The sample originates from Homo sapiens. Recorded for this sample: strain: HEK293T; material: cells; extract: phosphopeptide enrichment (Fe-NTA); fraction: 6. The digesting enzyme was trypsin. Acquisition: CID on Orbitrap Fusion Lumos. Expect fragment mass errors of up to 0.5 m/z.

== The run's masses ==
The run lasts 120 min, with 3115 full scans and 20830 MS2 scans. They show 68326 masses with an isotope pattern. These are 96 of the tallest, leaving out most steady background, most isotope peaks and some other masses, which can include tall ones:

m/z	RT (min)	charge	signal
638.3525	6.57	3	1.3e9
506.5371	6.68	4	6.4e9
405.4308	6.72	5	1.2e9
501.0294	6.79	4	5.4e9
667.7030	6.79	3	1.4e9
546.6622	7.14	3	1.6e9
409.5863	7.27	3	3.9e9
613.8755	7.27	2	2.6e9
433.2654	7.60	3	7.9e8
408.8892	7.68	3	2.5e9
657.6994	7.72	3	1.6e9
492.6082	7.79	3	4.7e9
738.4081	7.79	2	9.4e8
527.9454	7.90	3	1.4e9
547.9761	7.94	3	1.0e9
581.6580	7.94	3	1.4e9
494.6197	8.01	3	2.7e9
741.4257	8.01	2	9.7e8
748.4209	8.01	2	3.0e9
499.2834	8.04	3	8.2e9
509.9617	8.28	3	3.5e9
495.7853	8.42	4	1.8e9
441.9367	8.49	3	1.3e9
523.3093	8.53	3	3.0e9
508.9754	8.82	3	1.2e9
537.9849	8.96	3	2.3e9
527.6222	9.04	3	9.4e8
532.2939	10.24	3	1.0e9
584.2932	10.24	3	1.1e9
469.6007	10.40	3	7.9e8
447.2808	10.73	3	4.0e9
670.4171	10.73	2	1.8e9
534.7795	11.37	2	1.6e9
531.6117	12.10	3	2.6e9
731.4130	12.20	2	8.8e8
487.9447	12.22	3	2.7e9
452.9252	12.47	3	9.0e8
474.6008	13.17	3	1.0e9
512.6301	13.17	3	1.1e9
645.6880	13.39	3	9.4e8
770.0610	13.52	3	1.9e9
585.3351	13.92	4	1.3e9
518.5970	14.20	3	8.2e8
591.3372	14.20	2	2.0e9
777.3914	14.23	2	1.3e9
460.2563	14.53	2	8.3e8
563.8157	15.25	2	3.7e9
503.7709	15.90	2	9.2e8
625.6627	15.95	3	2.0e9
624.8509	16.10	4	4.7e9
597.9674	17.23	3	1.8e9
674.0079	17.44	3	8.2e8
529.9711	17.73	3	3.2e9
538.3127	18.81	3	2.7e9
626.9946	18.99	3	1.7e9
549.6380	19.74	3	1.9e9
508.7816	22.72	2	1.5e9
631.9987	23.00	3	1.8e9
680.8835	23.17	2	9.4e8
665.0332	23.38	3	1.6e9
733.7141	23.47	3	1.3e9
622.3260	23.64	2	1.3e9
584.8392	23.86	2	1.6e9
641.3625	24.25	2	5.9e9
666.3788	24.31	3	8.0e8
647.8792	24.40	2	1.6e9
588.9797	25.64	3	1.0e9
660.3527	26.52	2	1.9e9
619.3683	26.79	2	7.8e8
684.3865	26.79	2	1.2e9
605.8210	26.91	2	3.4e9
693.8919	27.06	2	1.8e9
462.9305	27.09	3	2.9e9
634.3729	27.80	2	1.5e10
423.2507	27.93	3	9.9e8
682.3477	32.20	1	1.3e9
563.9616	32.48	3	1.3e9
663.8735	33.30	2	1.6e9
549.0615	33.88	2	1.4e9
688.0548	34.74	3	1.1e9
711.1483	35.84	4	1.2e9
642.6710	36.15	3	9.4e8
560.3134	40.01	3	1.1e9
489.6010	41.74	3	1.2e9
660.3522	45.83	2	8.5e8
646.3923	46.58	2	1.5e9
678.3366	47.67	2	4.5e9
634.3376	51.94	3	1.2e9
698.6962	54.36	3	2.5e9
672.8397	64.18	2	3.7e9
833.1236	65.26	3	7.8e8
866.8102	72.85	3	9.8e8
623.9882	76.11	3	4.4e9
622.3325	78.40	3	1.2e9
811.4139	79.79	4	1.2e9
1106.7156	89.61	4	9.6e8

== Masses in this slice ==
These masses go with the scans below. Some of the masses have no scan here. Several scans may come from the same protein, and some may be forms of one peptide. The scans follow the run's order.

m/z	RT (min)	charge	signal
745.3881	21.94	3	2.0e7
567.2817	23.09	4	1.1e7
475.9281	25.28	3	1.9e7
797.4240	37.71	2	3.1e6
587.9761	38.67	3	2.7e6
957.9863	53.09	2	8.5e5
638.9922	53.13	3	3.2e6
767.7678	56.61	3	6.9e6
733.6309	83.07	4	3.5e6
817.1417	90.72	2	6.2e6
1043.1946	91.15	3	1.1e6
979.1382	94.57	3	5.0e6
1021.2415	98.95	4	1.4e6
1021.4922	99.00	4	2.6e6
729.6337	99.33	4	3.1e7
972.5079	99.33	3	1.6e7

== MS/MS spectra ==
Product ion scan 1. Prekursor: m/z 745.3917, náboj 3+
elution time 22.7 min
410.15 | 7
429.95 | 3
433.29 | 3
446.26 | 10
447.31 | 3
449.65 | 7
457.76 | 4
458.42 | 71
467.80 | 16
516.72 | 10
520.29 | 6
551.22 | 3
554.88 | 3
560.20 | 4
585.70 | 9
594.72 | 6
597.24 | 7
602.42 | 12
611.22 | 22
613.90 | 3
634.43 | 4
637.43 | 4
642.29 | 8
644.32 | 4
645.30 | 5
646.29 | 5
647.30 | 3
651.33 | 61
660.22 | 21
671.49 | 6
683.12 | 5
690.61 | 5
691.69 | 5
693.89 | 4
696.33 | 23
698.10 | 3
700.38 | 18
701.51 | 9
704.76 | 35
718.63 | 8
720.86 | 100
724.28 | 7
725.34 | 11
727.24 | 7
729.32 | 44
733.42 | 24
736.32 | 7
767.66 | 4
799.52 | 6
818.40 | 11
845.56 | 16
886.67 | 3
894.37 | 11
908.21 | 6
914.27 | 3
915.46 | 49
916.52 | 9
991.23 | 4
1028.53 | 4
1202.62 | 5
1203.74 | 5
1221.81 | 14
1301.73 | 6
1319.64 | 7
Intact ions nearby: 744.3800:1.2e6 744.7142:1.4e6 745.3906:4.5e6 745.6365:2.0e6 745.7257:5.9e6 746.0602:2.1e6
Marked peaks:
433.29,y(2)
458.42,y(7) 2+
467.80,b(4)-H3PO4 2+
516.72,b(4) 2+
520.29,y(3)
554.88,b(6)-H3PO4 2+
611.22,b(7)-H3PO4 2+
634.43,y(4)
651.33,b(7)-H2O 2+
660.22,b(8)-H3PO4 2+ or b(7) 2+
693.89,y(12)-H3PO4 2+
733.42,b(2)-NH3
818.40,y(6)
915.46,y(7)
916.52,y(7) isotope
1028.53,y(8)
1202.62,y(10)
1221.81,b(7)-H3PO4
1319.64,b(7)
Assignment: (+229.16)-K(+229.16)YS(+79.97)DSSLPPSNSGK(+229.16) 98%
Protein: AT-rich interactive domain-containing protein 2 (ARID2, Q68CP9)

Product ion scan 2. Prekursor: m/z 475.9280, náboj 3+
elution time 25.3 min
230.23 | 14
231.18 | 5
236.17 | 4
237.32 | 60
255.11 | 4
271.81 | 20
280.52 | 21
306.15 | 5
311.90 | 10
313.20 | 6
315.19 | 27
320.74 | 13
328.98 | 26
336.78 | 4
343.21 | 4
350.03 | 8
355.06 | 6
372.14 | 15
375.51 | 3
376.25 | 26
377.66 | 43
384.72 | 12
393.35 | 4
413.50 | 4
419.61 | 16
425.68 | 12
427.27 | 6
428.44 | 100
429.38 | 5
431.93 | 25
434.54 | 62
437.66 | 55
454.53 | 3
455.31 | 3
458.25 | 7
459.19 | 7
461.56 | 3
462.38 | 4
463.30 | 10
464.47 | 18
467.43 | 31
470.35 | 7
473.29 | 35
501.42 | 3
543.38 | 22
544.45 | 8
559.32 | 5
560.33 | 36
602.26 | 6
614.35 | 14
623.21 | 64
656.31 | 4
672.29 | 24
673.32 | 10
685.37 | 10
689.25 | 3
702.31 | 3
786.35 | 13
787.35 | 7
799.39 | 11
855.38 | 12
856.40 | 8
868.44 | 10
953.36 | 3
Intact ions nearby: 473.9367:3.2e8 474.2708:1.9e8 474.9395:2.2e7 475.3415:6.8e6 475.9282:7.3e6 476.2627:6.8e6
Marked peaks:
237.32,y(2) 2+
315.19,a(1)
343.21,b(1)
372.14,a(2)
376.25,y(1)
419.61,y(5) 2+ or b(6)-H2O 2+
428.44,b(7)-H3PO4 2+ or b(6) 2+
463.30,y(6) 2+
473.29,y(2)
501.42,b(3)
689.25,b(5)
855.38,b(7)-H3PO4
953.36,b(7)
Assignment: (+229.16)-IGTSTS(+79.97)PPK(+229.16) 50%; else (+229.16)-IGTS(+79.97)TSPPK(+229.16) 20%; else (+229.16)-IGTST(+79.97)SPPK(+229.16) 15%; else (+229.16)-LTVENS(+79.97)PK(+229.16) 5%
Protein: Protein SERAC1 (SERAC1, Q96JX3)

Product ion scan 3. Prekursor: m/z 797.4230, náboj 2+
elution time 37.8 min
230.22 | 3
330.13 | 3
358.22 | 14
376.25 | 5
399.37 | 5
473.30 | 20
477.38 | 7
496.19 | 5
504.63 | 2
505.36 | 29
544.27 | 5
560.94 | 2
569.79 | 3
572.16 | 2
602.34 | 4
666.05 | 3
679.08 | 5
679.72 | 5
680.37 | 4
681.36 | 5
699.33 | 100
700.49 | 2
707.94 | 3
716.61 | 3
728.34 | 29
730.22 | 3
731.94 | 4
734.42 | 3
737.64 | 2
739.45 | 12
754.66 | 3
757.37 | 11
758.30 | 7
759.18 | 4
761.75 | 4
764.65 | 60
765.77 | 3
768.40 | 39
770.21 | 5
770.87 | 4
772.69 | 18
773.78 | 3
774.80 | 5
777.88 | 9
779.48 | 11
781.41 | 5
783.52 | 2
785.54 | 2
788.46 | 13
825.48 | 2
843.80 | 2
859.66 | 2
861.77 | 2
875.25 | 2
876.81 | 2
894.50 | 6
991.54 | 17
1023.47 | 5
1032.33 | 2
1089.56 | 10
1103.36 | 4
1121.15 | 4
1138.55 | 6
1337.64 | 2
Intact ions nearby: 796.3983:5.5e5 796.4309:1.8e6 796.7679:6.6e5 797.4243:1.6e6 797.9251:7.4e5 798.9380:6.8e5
Marked peaks:
330.13,a(1)
358.22,b(1)
376.25,y(1)
473.30,y(2)
477.38,a(2)
505.36,b(2)
544.27,y(3)
569.79,y(9)-H3PO4 2+
602.34,b(3)
681.36,b(4)-H2O
699.33,b(4)
700.49,b(4) isotope
728.34,y(5)
768.40,b(5)-H3PO4
788.46,p-H2O 2+
894.50,y(7)-H3PO4
991.54,y(8)-H3PO4
1023.47,b(8)-H3PO4
1089.56,y(8)
1138.55,y(9)-H3PO4
Assignment: (+229.16)-QFPPS(+79.97)PSAPK(+229.16) 99%
Protein: Peroxisomal membrane protein PEX14 (PEX14, O75381)

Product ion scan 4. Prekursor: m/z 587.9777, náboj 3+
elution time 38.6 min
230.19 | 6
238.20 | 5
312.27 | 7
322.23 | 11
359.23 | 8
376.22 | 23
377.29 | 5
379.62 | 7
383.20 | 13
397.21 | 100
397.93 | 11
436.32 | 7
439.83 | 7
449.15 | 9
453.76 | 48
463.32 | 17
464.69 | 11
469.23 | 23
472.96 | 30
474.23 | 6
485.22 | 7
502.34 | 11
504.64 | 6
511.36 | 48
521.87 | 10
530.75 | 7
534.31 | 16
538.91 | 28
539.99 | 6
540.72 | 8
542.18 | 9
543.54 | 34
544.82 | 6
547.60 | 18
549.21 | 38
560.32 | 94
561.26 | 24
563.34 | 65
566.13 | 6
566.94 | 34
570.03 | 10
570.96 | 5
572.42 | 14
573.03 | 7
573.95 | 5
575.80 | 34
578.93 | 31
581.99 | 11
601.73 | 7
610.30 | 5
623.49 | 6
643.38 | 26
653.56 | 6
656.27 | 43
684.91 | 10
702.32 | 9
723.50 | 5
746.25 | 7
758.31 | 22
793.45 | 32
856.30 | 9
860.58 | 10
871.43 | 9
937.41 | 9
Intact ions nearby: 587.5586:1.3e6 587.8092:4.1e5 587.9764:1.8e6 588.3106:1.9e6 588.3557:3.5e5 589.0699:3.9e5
Marked peaks:
322.23,y(4)-H3PO4 2+
376.22,y(1)
377.29,y(1) isotope
379.62,y(5)-H3PO4 2+
397.21,b(5) 2+
453.76,b(6) 2+
463.32,y(2)
485.22,y(6) 2+
502.34,b(7)-H2O 2+
511.36,b(7) 2+
544.82,y(7)-H2O 2+
560.32,y(3)
561.26,y(3) isotope
581.99,p-H2O 3+
610.30,y(8) 2+
643.38,y(4)-H3PO4
656.27,b(4)
684.91,b(10)-H2O 2+
702.32,y(10) 2+
793.45,b(5)
856.30,y(5)
Assignment: (+229.16)-EPSLHLDT(+79.97)PSK(+229.16) 99%
Protein: DNA topoisomerase 2-binding protein 1 (TOPBP1, Q92547)

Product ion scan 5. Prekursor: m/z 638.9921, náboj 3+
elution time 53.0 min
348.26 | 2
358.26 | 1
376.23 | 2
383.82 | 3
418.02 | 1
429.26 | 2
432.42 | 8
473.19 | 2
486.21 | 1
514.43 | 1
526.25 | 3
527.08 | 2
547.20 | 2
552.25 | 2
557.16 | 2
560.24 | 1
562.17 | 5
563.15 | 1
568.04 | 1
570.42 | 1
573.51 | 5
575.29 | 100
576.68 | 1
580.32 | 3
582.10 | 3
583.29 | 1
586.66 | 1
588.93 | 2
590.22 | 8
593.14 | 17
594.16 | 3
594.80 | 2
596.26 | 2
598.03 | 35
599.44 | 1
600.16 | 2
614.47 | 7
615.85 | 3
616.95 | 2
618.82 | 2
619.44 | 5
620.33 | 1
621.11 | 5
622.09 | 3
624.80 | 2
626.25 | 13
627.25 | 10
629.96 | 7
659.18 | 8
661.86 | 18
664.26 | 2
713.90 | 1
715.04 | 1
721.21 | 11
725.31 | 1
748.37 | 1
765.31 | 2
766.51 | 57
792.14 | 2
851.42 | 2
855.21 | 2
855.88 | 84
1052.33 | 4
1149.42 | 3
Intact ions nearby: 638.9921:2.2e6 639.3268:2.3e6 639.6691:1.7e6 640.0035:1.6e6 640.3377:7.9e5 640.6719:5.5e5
Marked peaks:
429.26,y(9)-H3PO4 2+
526.25,y(11)-H3PO4 2+
575.29,y(11) 2+
580.32,b(4)-H2O
593.14,y(5)
594.16,y(5) isotope
598.03,b(10) 2+
626.25,b(11) 2+
659.18,y(13) 2+
661.86,b(12) 2+
721.21,y(7)
766.51,b(6)
792.14,y(8)
1052.33,y(10)
1149.42,y(11)
Assignment: (+229.16)-APSLPAPPYAGAPGS(+79.97)PR 99%
Protein: Ankyrin repeat domain-containing protein 34A (ANKRD34A, Q69YU3)

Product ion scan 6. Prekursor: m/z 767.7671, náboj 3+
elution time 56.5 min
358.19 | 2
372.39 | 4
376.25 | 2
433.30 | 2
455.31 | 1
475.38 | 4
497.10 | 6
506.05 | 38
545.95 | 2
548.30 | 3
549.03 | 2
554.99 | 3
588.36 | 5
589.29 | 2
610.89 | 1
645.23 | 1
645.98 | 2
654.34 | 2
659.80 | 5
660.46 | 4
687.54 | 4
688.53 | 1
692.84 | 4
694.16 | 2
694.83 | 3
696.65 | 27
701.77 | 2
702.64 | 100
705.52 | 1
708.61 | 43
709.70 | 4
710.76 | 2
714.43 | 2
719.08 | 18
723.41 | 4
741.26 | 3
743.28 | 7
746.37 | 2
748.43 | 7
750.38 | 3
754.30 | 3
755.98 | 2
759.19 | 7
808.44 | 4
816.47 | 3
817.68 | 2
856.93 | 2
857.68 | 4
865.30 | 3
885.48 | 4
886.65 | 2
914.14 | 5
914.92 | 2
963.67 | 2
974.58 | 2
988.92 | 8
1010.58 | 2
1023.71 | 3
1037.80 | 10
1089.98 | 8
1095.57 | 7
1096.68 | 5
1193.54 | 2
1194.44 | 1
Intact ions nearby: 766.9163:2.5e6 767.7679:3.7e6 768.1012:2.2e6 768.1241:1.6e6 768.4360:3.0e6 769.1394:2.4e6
Marked peaks:
372.39,b(2) 2+
376.25,y(1)
475.38,y(2)
506.05,b(5)-H3PO4 2+
687.54,y(4)
688.53,y(4) isotope
759.19,b(9)-H3PO4 2+
816.47,y(5)
857.68,b(10) 2+
865.30,b(11)-H3PO4 2+
914.14,b(11) 2+
Assignment: (+229.16)-RK(+229.16)PST(+79.97)PLS(+79.97)EVIVK(+229.16) 60%; else (+229.16)-RK(+229.16)PS(+79.97)TPLS(+79.97)EVIVK(+229.16) 40%
The site of the modification is ambiguous.
Protein: DNA topoisomerase 2-binding protein 1 (TOPBP1, Q92547)

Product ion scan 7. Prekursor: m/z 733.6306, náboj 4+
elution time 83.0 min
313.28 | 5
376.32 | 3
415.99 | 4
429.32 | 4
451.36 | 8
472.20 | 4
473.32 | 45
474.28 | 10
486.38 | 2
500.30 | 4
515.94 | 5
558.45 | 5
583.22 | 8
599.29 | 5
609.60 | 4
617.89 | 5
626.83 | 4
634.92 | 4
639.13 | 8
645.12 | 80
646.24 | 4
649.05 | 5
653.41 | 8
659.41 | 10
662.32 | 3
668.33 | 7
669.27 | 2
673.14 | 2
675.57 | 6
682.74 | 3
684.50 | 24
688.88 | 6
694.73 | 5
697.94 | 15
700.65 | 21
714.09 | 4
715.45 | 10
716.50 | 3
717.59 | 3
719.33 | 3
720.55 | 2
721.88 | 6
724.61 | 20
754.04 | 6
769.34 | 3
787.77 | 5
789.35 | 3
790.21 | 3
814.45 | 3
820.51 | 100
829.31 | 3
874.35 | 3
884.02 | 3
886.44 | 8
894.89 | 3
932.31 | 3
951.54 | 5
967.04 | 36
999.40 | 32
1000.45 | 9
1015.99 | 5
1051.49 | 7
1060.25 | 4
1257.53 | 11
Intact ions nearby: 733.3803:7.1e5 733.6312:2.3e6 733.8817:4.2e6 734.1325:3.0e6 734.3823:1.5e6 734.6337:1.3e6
Marked peaks:
376.32,y(1)
473.32,y(2)
474.28,y(2) isotope
645.12,y(13) 3+
829.31,b(5)
886.44,b(6)
894.89,b(14) 2+
951.54,b(15) 2+
967.04,y(13) 2+ or b(16)-H3PO4 2+
999.40,b(7)
1000.45,b(7) isotope
1015.99,b(16) 2+
1257.53,y(18) 2+
Assignment: (+229.16)-STS(+79.97)PFGIPEEASEM(+15.99)LEAK(+229.16)PK(+229.16) 80%; else (+229.16)-ST(+79.97)SPFGIPEEASEM(+15.99)LEAK(+229.16)PK(+229.16) 10%; else (+229.16)-S(+79.97)TSPFGIPEEASEM(+15.99)LEAK(+229.16)PK(+229.16) 5%
The site of the modification is ambiguous.
Protein: G-protein coupled receptor-associated sorting protein 2 (GPRASP2, Q96D09)

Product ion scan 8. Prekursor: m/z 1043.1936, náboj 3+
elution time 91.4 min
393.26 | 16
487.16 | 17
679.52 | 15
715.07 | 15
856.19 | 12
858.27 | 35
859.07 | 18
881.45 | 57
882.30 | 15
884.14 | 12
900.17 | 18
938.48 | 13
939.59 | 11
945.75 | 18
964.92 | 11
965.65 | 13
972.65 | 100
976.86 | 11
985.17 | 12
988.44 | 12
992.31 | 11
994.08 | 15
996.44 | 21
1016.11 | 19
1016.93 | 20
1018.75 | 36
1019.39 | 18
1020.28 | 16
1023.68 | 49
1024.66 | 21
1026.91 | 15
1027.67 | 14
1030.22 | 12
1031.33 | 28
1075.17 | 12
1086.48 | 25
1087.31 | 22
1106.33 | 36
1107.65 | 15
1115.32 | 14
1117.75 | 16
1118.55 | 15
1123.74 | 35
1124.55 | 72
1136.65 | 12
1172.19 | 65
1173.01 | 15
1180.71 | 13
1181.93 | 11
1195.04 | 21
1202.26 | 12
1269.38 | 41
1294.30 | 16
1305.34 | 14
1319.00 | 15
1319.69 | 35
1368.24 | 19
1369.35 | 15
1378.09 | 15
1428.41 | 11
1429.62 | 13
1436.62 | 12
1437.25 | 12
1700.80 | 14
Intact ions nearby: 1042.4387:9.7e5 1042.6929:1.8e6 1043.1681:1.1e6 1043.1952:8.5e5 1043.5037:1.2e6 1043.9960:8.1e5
Marked peaks:
393.26,b(1)
858.27,b(11) 2+
972.65,b(13) 2+
1086.48,y(9)-H3PO4
1087.31,y(9)-H3PO4 isotope
1269.38,b(17) 2+
1319.69,y(20) 2+
1368.24,y(21) 2+
1378.09,b(20)-H3PO4 2+
1428.41,b(21)-H3PO4 2+
1429.62,y(12)-H3PO4
Assignment: (+229.16)-YPALTK(+229.16)PENQDIDWT(+79.97)LLEGETR 60%; else (+229.16)-YPALTK(+229.16)PENQDIDWTLLEGET(+79.97)R 30%
The site of the modification is ambiguous.
Protein: Plastin-3 (PLS3, P13797)

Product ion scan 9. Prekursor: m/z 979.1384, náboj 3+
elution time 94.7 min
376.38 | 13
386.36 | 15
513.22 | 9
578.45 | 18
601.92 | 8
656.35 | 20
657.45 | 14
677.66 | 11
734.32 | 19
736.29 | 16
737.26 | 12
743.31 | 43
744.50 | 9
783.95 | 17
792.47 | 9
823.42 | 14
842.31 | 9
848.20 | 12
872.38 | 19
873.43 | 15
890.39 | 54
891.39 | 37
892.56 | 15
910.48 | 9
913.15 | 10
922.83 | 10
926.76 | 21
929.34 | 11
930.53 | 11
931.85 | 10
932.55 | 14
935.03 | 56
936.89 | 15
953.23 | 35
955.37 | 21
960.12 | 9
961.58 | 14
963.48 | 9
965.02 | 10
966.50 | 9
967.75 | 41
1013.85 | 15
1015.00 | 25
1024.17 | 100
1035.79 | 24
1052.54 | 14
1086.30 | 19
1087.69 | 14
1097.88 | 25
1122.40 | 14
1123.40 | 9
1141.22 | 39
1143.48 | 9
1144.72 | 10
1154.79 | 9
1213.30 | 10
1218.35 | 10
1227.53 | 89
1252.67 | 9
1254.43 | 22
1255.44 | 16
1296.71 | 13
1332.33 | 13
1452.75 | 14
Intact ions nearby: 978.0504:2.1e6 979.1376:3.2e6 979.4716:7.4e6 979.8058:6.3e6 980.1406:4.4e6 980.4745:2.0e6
Marked peaks:
513.22,y(8) 2+
656.35,b(4)
677.66,y(11) 2+ or b(11)-H3PO4 2+
736.29,y(5)
743.31,b(5)
744.50,b(5) isotope
792.47,b(13)-H3PO4 2+
823.42,y(6)
872.38,b(6)-H2O
890.39,b(6)
891.39,b(6) isotope
910.48,y(7)
931.85,y(15) 2+
1013.85,b(16) 2+
1122.40,y(9)-NH3
1123.40,y(9)-NH3 isotope
1141.22,y(20)-H3PO4 2+
1143.48,b(9)-H3PO4
1254.43,y(10)
1255.44,y(10) isotope
Assignment: (+229.16)-VDLVSFPSS(+79.97)PIMVDNDSSGTSDK(+229.16) 55%; else (+229.16)-VDLVSFPS(+79.97)SPIMVDNDSSGTSDK(+229.16) 40%
The site of the modification is ambiguous.
Protein: Trimethylguanosine synthase (TGS1, Q96RS0)

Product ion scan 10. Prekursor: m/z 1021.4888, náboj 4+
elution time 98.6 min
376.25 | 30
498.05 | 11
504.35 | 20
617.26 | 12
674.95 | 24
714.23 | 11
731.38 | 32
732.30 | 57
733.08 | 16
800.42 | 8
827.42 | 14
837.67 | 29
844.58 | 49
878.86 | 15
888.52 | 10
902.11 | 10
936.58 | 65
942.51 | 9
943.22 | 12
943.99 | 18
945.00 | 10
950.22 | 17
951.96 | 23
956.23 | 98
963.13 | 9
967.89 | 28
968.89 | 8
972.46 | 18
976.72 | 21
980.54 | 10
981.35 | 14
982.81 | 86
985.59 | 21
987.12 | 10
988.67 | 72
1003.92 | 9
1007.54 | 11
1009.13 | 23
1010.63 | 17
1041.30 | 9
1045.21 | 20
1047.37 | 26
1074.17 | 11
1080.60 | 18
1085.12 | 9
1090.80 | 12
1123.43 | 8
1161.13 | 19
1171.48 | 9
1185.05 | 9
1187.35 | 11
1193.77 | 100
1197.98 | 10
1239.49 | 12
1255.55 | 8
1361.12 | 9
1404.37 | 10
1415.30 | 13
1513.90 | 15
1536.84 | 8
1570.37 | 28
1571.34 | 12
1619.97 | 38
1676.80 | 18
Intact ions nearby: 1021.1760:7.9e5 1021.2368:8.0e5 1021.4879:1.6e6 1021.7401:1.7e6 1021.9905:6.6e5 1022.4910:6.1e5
Marked peaks:
376.25,y(1)
504.35,y(2)
674.95,b(8) 2+
731.38,y(4)
732.30,b(9) 2+
837.67,b(11) 2+
844.58,y(5)
951.96,b(13) 2+
988.67,y(14)-H2O 2+
1045.21,b(15) 2+
1090.80,y(16) 2+
1513.90,y(23) 2+ or b(22) 2+
1570.37,b(23) 2+
1619.97,b(24) 2+
Assignment: (+229.16)-K(+229.16)SPDLGEYDPLTQADS(+79.97)DES(+79.97)EDDLVLNLQK(+229.16) isolated at M+1 55%; else (+229.16)-K(+229.16)SPDLGEYDPLT(+79.97)QADSDES(+79.97)EDDLVLNLQK(+229.16) isolated at M+1 15%; else (+229.16)-K(+229.16)S(+79.97)PDLGEYDPLTQADSDES(+79.97)EDDLVLNLQK(+229.16) isolated at M+1 10%; else (+229.16)-K(+229.16)SPDLGEYDPLT(+79.97)QADS(+79.97)DESEDDLVLNLQK(+229.16) isolated at M+1 10%
The site of the modification is ambiguous.
Protein: Protein FAM234B (FAM234B, A2RU67)

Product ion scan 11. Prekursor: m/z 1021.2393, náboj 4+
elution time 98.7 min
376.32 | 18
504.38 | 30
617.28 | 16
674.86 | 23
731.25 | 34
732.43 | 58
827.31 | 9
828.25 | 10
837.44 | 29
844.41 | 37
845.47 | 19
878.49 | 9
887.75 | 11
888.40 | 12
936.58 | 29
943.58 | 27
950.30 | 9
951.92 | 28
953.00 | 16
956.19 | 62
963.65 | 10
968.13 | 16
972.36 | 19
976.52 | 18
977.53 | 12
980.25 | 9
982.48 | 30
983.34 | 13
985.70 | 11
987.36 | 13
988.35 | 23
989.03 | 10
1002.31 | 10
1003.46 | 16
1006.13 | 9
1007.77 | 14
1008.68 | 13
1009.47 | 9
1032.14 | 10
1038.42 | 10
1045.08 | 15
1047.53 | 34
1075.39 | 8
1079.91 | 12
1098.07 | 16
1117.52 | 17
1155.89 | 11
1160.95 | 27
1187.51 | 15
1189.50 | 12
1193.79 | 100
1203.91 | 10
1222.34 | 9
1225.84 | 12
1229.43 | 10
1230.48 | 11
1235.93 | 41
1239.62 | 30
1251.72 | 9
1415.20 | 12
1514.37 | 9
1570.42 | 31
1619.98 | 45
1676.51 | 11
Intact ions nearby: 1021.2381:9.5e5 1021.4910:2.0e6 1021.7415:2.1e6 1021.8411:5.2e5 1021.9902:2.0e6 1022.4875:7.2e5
Marked peaks:
376.32,y(1)
504.38,y(2)
617.28,y(3)
674.86,b(8) 2+
731.25,y(4)
732.43,b(9) 2+
837.44,b(11) 2+
844.41,y(5)
845.47,y(5) isotope
943.58,y(6)
951.92,b(13) 2+
1006.13,y(15)-H3PO4 2+
1045.08,b(15) 2+
1079.91,b(16)-H3PO4 2+
1570.42,b(23) 2+
1619.98,b(24) 2+
1676.51,b(25) 2+
Assignment: (+229.16)-K(+229.16)SPDLGEYDPLTQADS(+79.97)DES(+79.97)EDDLVLNLQK(+229.16) 95%
Protein: Protein FAM234B (FAM234B, A2RU67)

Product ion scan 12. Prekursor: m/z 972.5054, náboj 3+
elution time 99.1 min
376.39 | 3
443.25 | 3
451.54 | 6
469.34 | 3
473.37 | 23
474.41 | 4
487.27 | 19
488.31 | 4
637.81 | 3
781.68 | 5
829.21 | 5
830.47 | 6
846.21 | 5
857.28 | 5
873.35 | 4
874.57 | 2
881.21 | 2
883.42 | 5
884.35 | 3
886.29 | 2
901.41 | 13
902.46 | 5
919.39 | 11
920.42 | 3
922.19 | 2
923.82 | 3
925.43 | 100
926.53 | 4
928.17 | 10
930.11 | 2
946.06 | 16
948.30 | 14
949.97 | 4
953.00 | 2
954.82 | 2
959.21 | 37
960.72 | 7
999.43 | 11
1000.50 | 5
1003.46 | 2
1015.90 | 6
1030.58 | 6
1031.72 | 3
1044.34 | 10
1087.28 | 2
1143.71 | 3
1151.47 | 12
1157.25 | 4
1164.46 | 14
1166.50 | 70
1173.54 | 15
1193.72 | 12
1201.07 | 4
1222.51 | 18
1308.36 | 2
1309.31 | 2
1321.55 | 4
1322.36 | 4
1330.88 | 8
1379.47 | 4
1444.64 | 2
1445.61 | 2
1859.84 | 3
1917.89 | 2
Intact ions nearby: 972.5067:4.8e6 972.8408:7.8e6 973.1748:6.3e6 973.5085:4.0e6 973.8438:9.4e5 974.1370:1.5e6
Marked peaks:
473.37,y(2)
474.41,y(2) isotope
487.27,b(3)-H3PO4
488.31,b(3)-H3PO4 isotope
637.81,y(7) 2+
781.68,y(10) 2+
829.21,b(5)
830.47,y(3)
886.29,b(6)
901.41,b(7)-H3PO4 or y(4)
949.97,y(13)-H2O 2+
959.21,y(13) 2+
999.43,b(7)
1000.50,b(7) isotope
1030.58,y(5)
1031.72,y(5) isotope
1044.34,y(15) 2+
1143.71,y(6)
1157.25,y(17)-H2O 2+
1166.50,y(17) 2+
1173.54,b(18)-H3PO4 2+
1201.07,y(18)-H3PO4 2+
1222.51,b(18) 2+
Assignment: (+229.16)-STS(+79.97)PFGIPEEASEMLEAK(+229.16)PK(+229.16) 85%; else (+229.16)-S(+79.97)TSPFGIPEEASEMLEAK(+229.16)PK(+229.16) 5%; else (+229.16)-ST(+79.97)SPFGIPEEASEMLEAK(+229.16)PK(+229.16) 5%
The site of the modification is ambiguous.
Protein: G-protein coupled receptor-associated sorting protein 2 (GPRASP2, Q96D09)

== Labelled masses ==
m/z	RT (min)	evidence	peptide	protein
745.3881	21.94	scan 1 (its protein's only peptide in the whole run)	(+229.16)-K(+229.16)YS(+79.97)DSSLPPSNSGK(+229.16)	ARID2 (rests on one peptide)
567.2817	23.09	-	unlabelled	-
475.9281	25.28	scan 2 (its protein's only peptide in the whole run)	(+229.16)-IGTSTS(+79.97)PPK(+229.16) (site uncertain)	SERAC1 (rests on one peptide)
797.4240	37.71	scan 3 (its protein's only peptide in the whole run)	(+229.16)-QFPPS(+79.97)PSAPK(+229.16)	PEX14 (rests on one peptide)
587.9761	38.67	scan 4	(+229.16)-EPSLHLDT(+79.97)PSK(+229.16)	TOPBP1
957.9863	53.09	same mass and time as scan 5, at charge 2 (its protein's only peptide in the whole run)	(+229.16)-APSLPAPPYAGAPGS(+79.97)PR	ANKRD34A (rests on one peptide)
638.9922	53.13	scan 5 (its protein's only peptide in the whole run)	(+229.16)-APSLPAPPYAGAPGS(+79.97)PR	ANKRD34A (rests on one peptide)
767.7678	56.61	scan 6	(+229.16)-RK(+229.16)PST(+79.97)PLS(+79.97)EVIVK(+229.16) (site uncertain)	TOPBP1
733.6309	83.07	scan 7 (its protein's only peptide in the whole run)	(+229.16)-STS(+79.97)PFGIPEEASEM(+15.99)LEAK(+229.16)PK(+229.16) (site uncertain)	GPRASP2 (rests on one peptide)
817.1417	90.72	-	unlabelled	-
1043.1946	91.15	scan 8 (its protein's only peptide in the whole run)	(+229.16)-YPALTK(+229.16)PENQDIDWT(+79.97)LLEGETR (site uncertain)	PLS3 (rests on one peptide)
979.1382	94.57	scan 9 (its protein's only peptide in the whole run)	(+229.16)-VDLVSFPSS(+79.97)PIMVDNDSSGTSDK(+229.16) (site uncertain)	TGS1 (rests on one peptide)
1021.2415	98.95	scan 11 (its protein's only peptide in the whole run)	(+229.16)-K(+229.16)SPDLGEYDPLTQADS(+79.97)DES(+79.97)EDDLVLNLQK(+229.16)	FAM234B (rests on one peptide)
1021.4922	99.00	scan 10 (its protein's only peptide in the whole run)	(+229.16)-K(+229.16)SPDLGEYDPLTQADS(+79.97)DES(+79.97)EDDLVLNLQK(+229.16) isolated at M+1 (site uncertain)	FAM234B (rests on one peptide)
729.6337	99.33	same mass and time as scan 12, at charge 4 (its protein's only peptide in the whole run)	(+229.16)-STS(+79.97)PFGIPEEASEMLEAK(+229.16)PK(+229.16) (site uncertain)	GPRASP2 (rests on one peptide)
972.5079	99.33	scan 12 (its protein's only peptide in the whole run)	(+229.16)-STS(+79.97)PFGIPEEASEMLEAK(+229.16)PK(+229.16) (site uncertain)	GPRASP2 (rests on one peptide)

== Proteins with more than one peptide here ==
- Scans 4 and 6: 2 peptides of DNA topoisomerase 2-binding protein 1 (TOPBP1, Q92547). These scans cover residues 815-825 and 857-869 of its 1522 residues.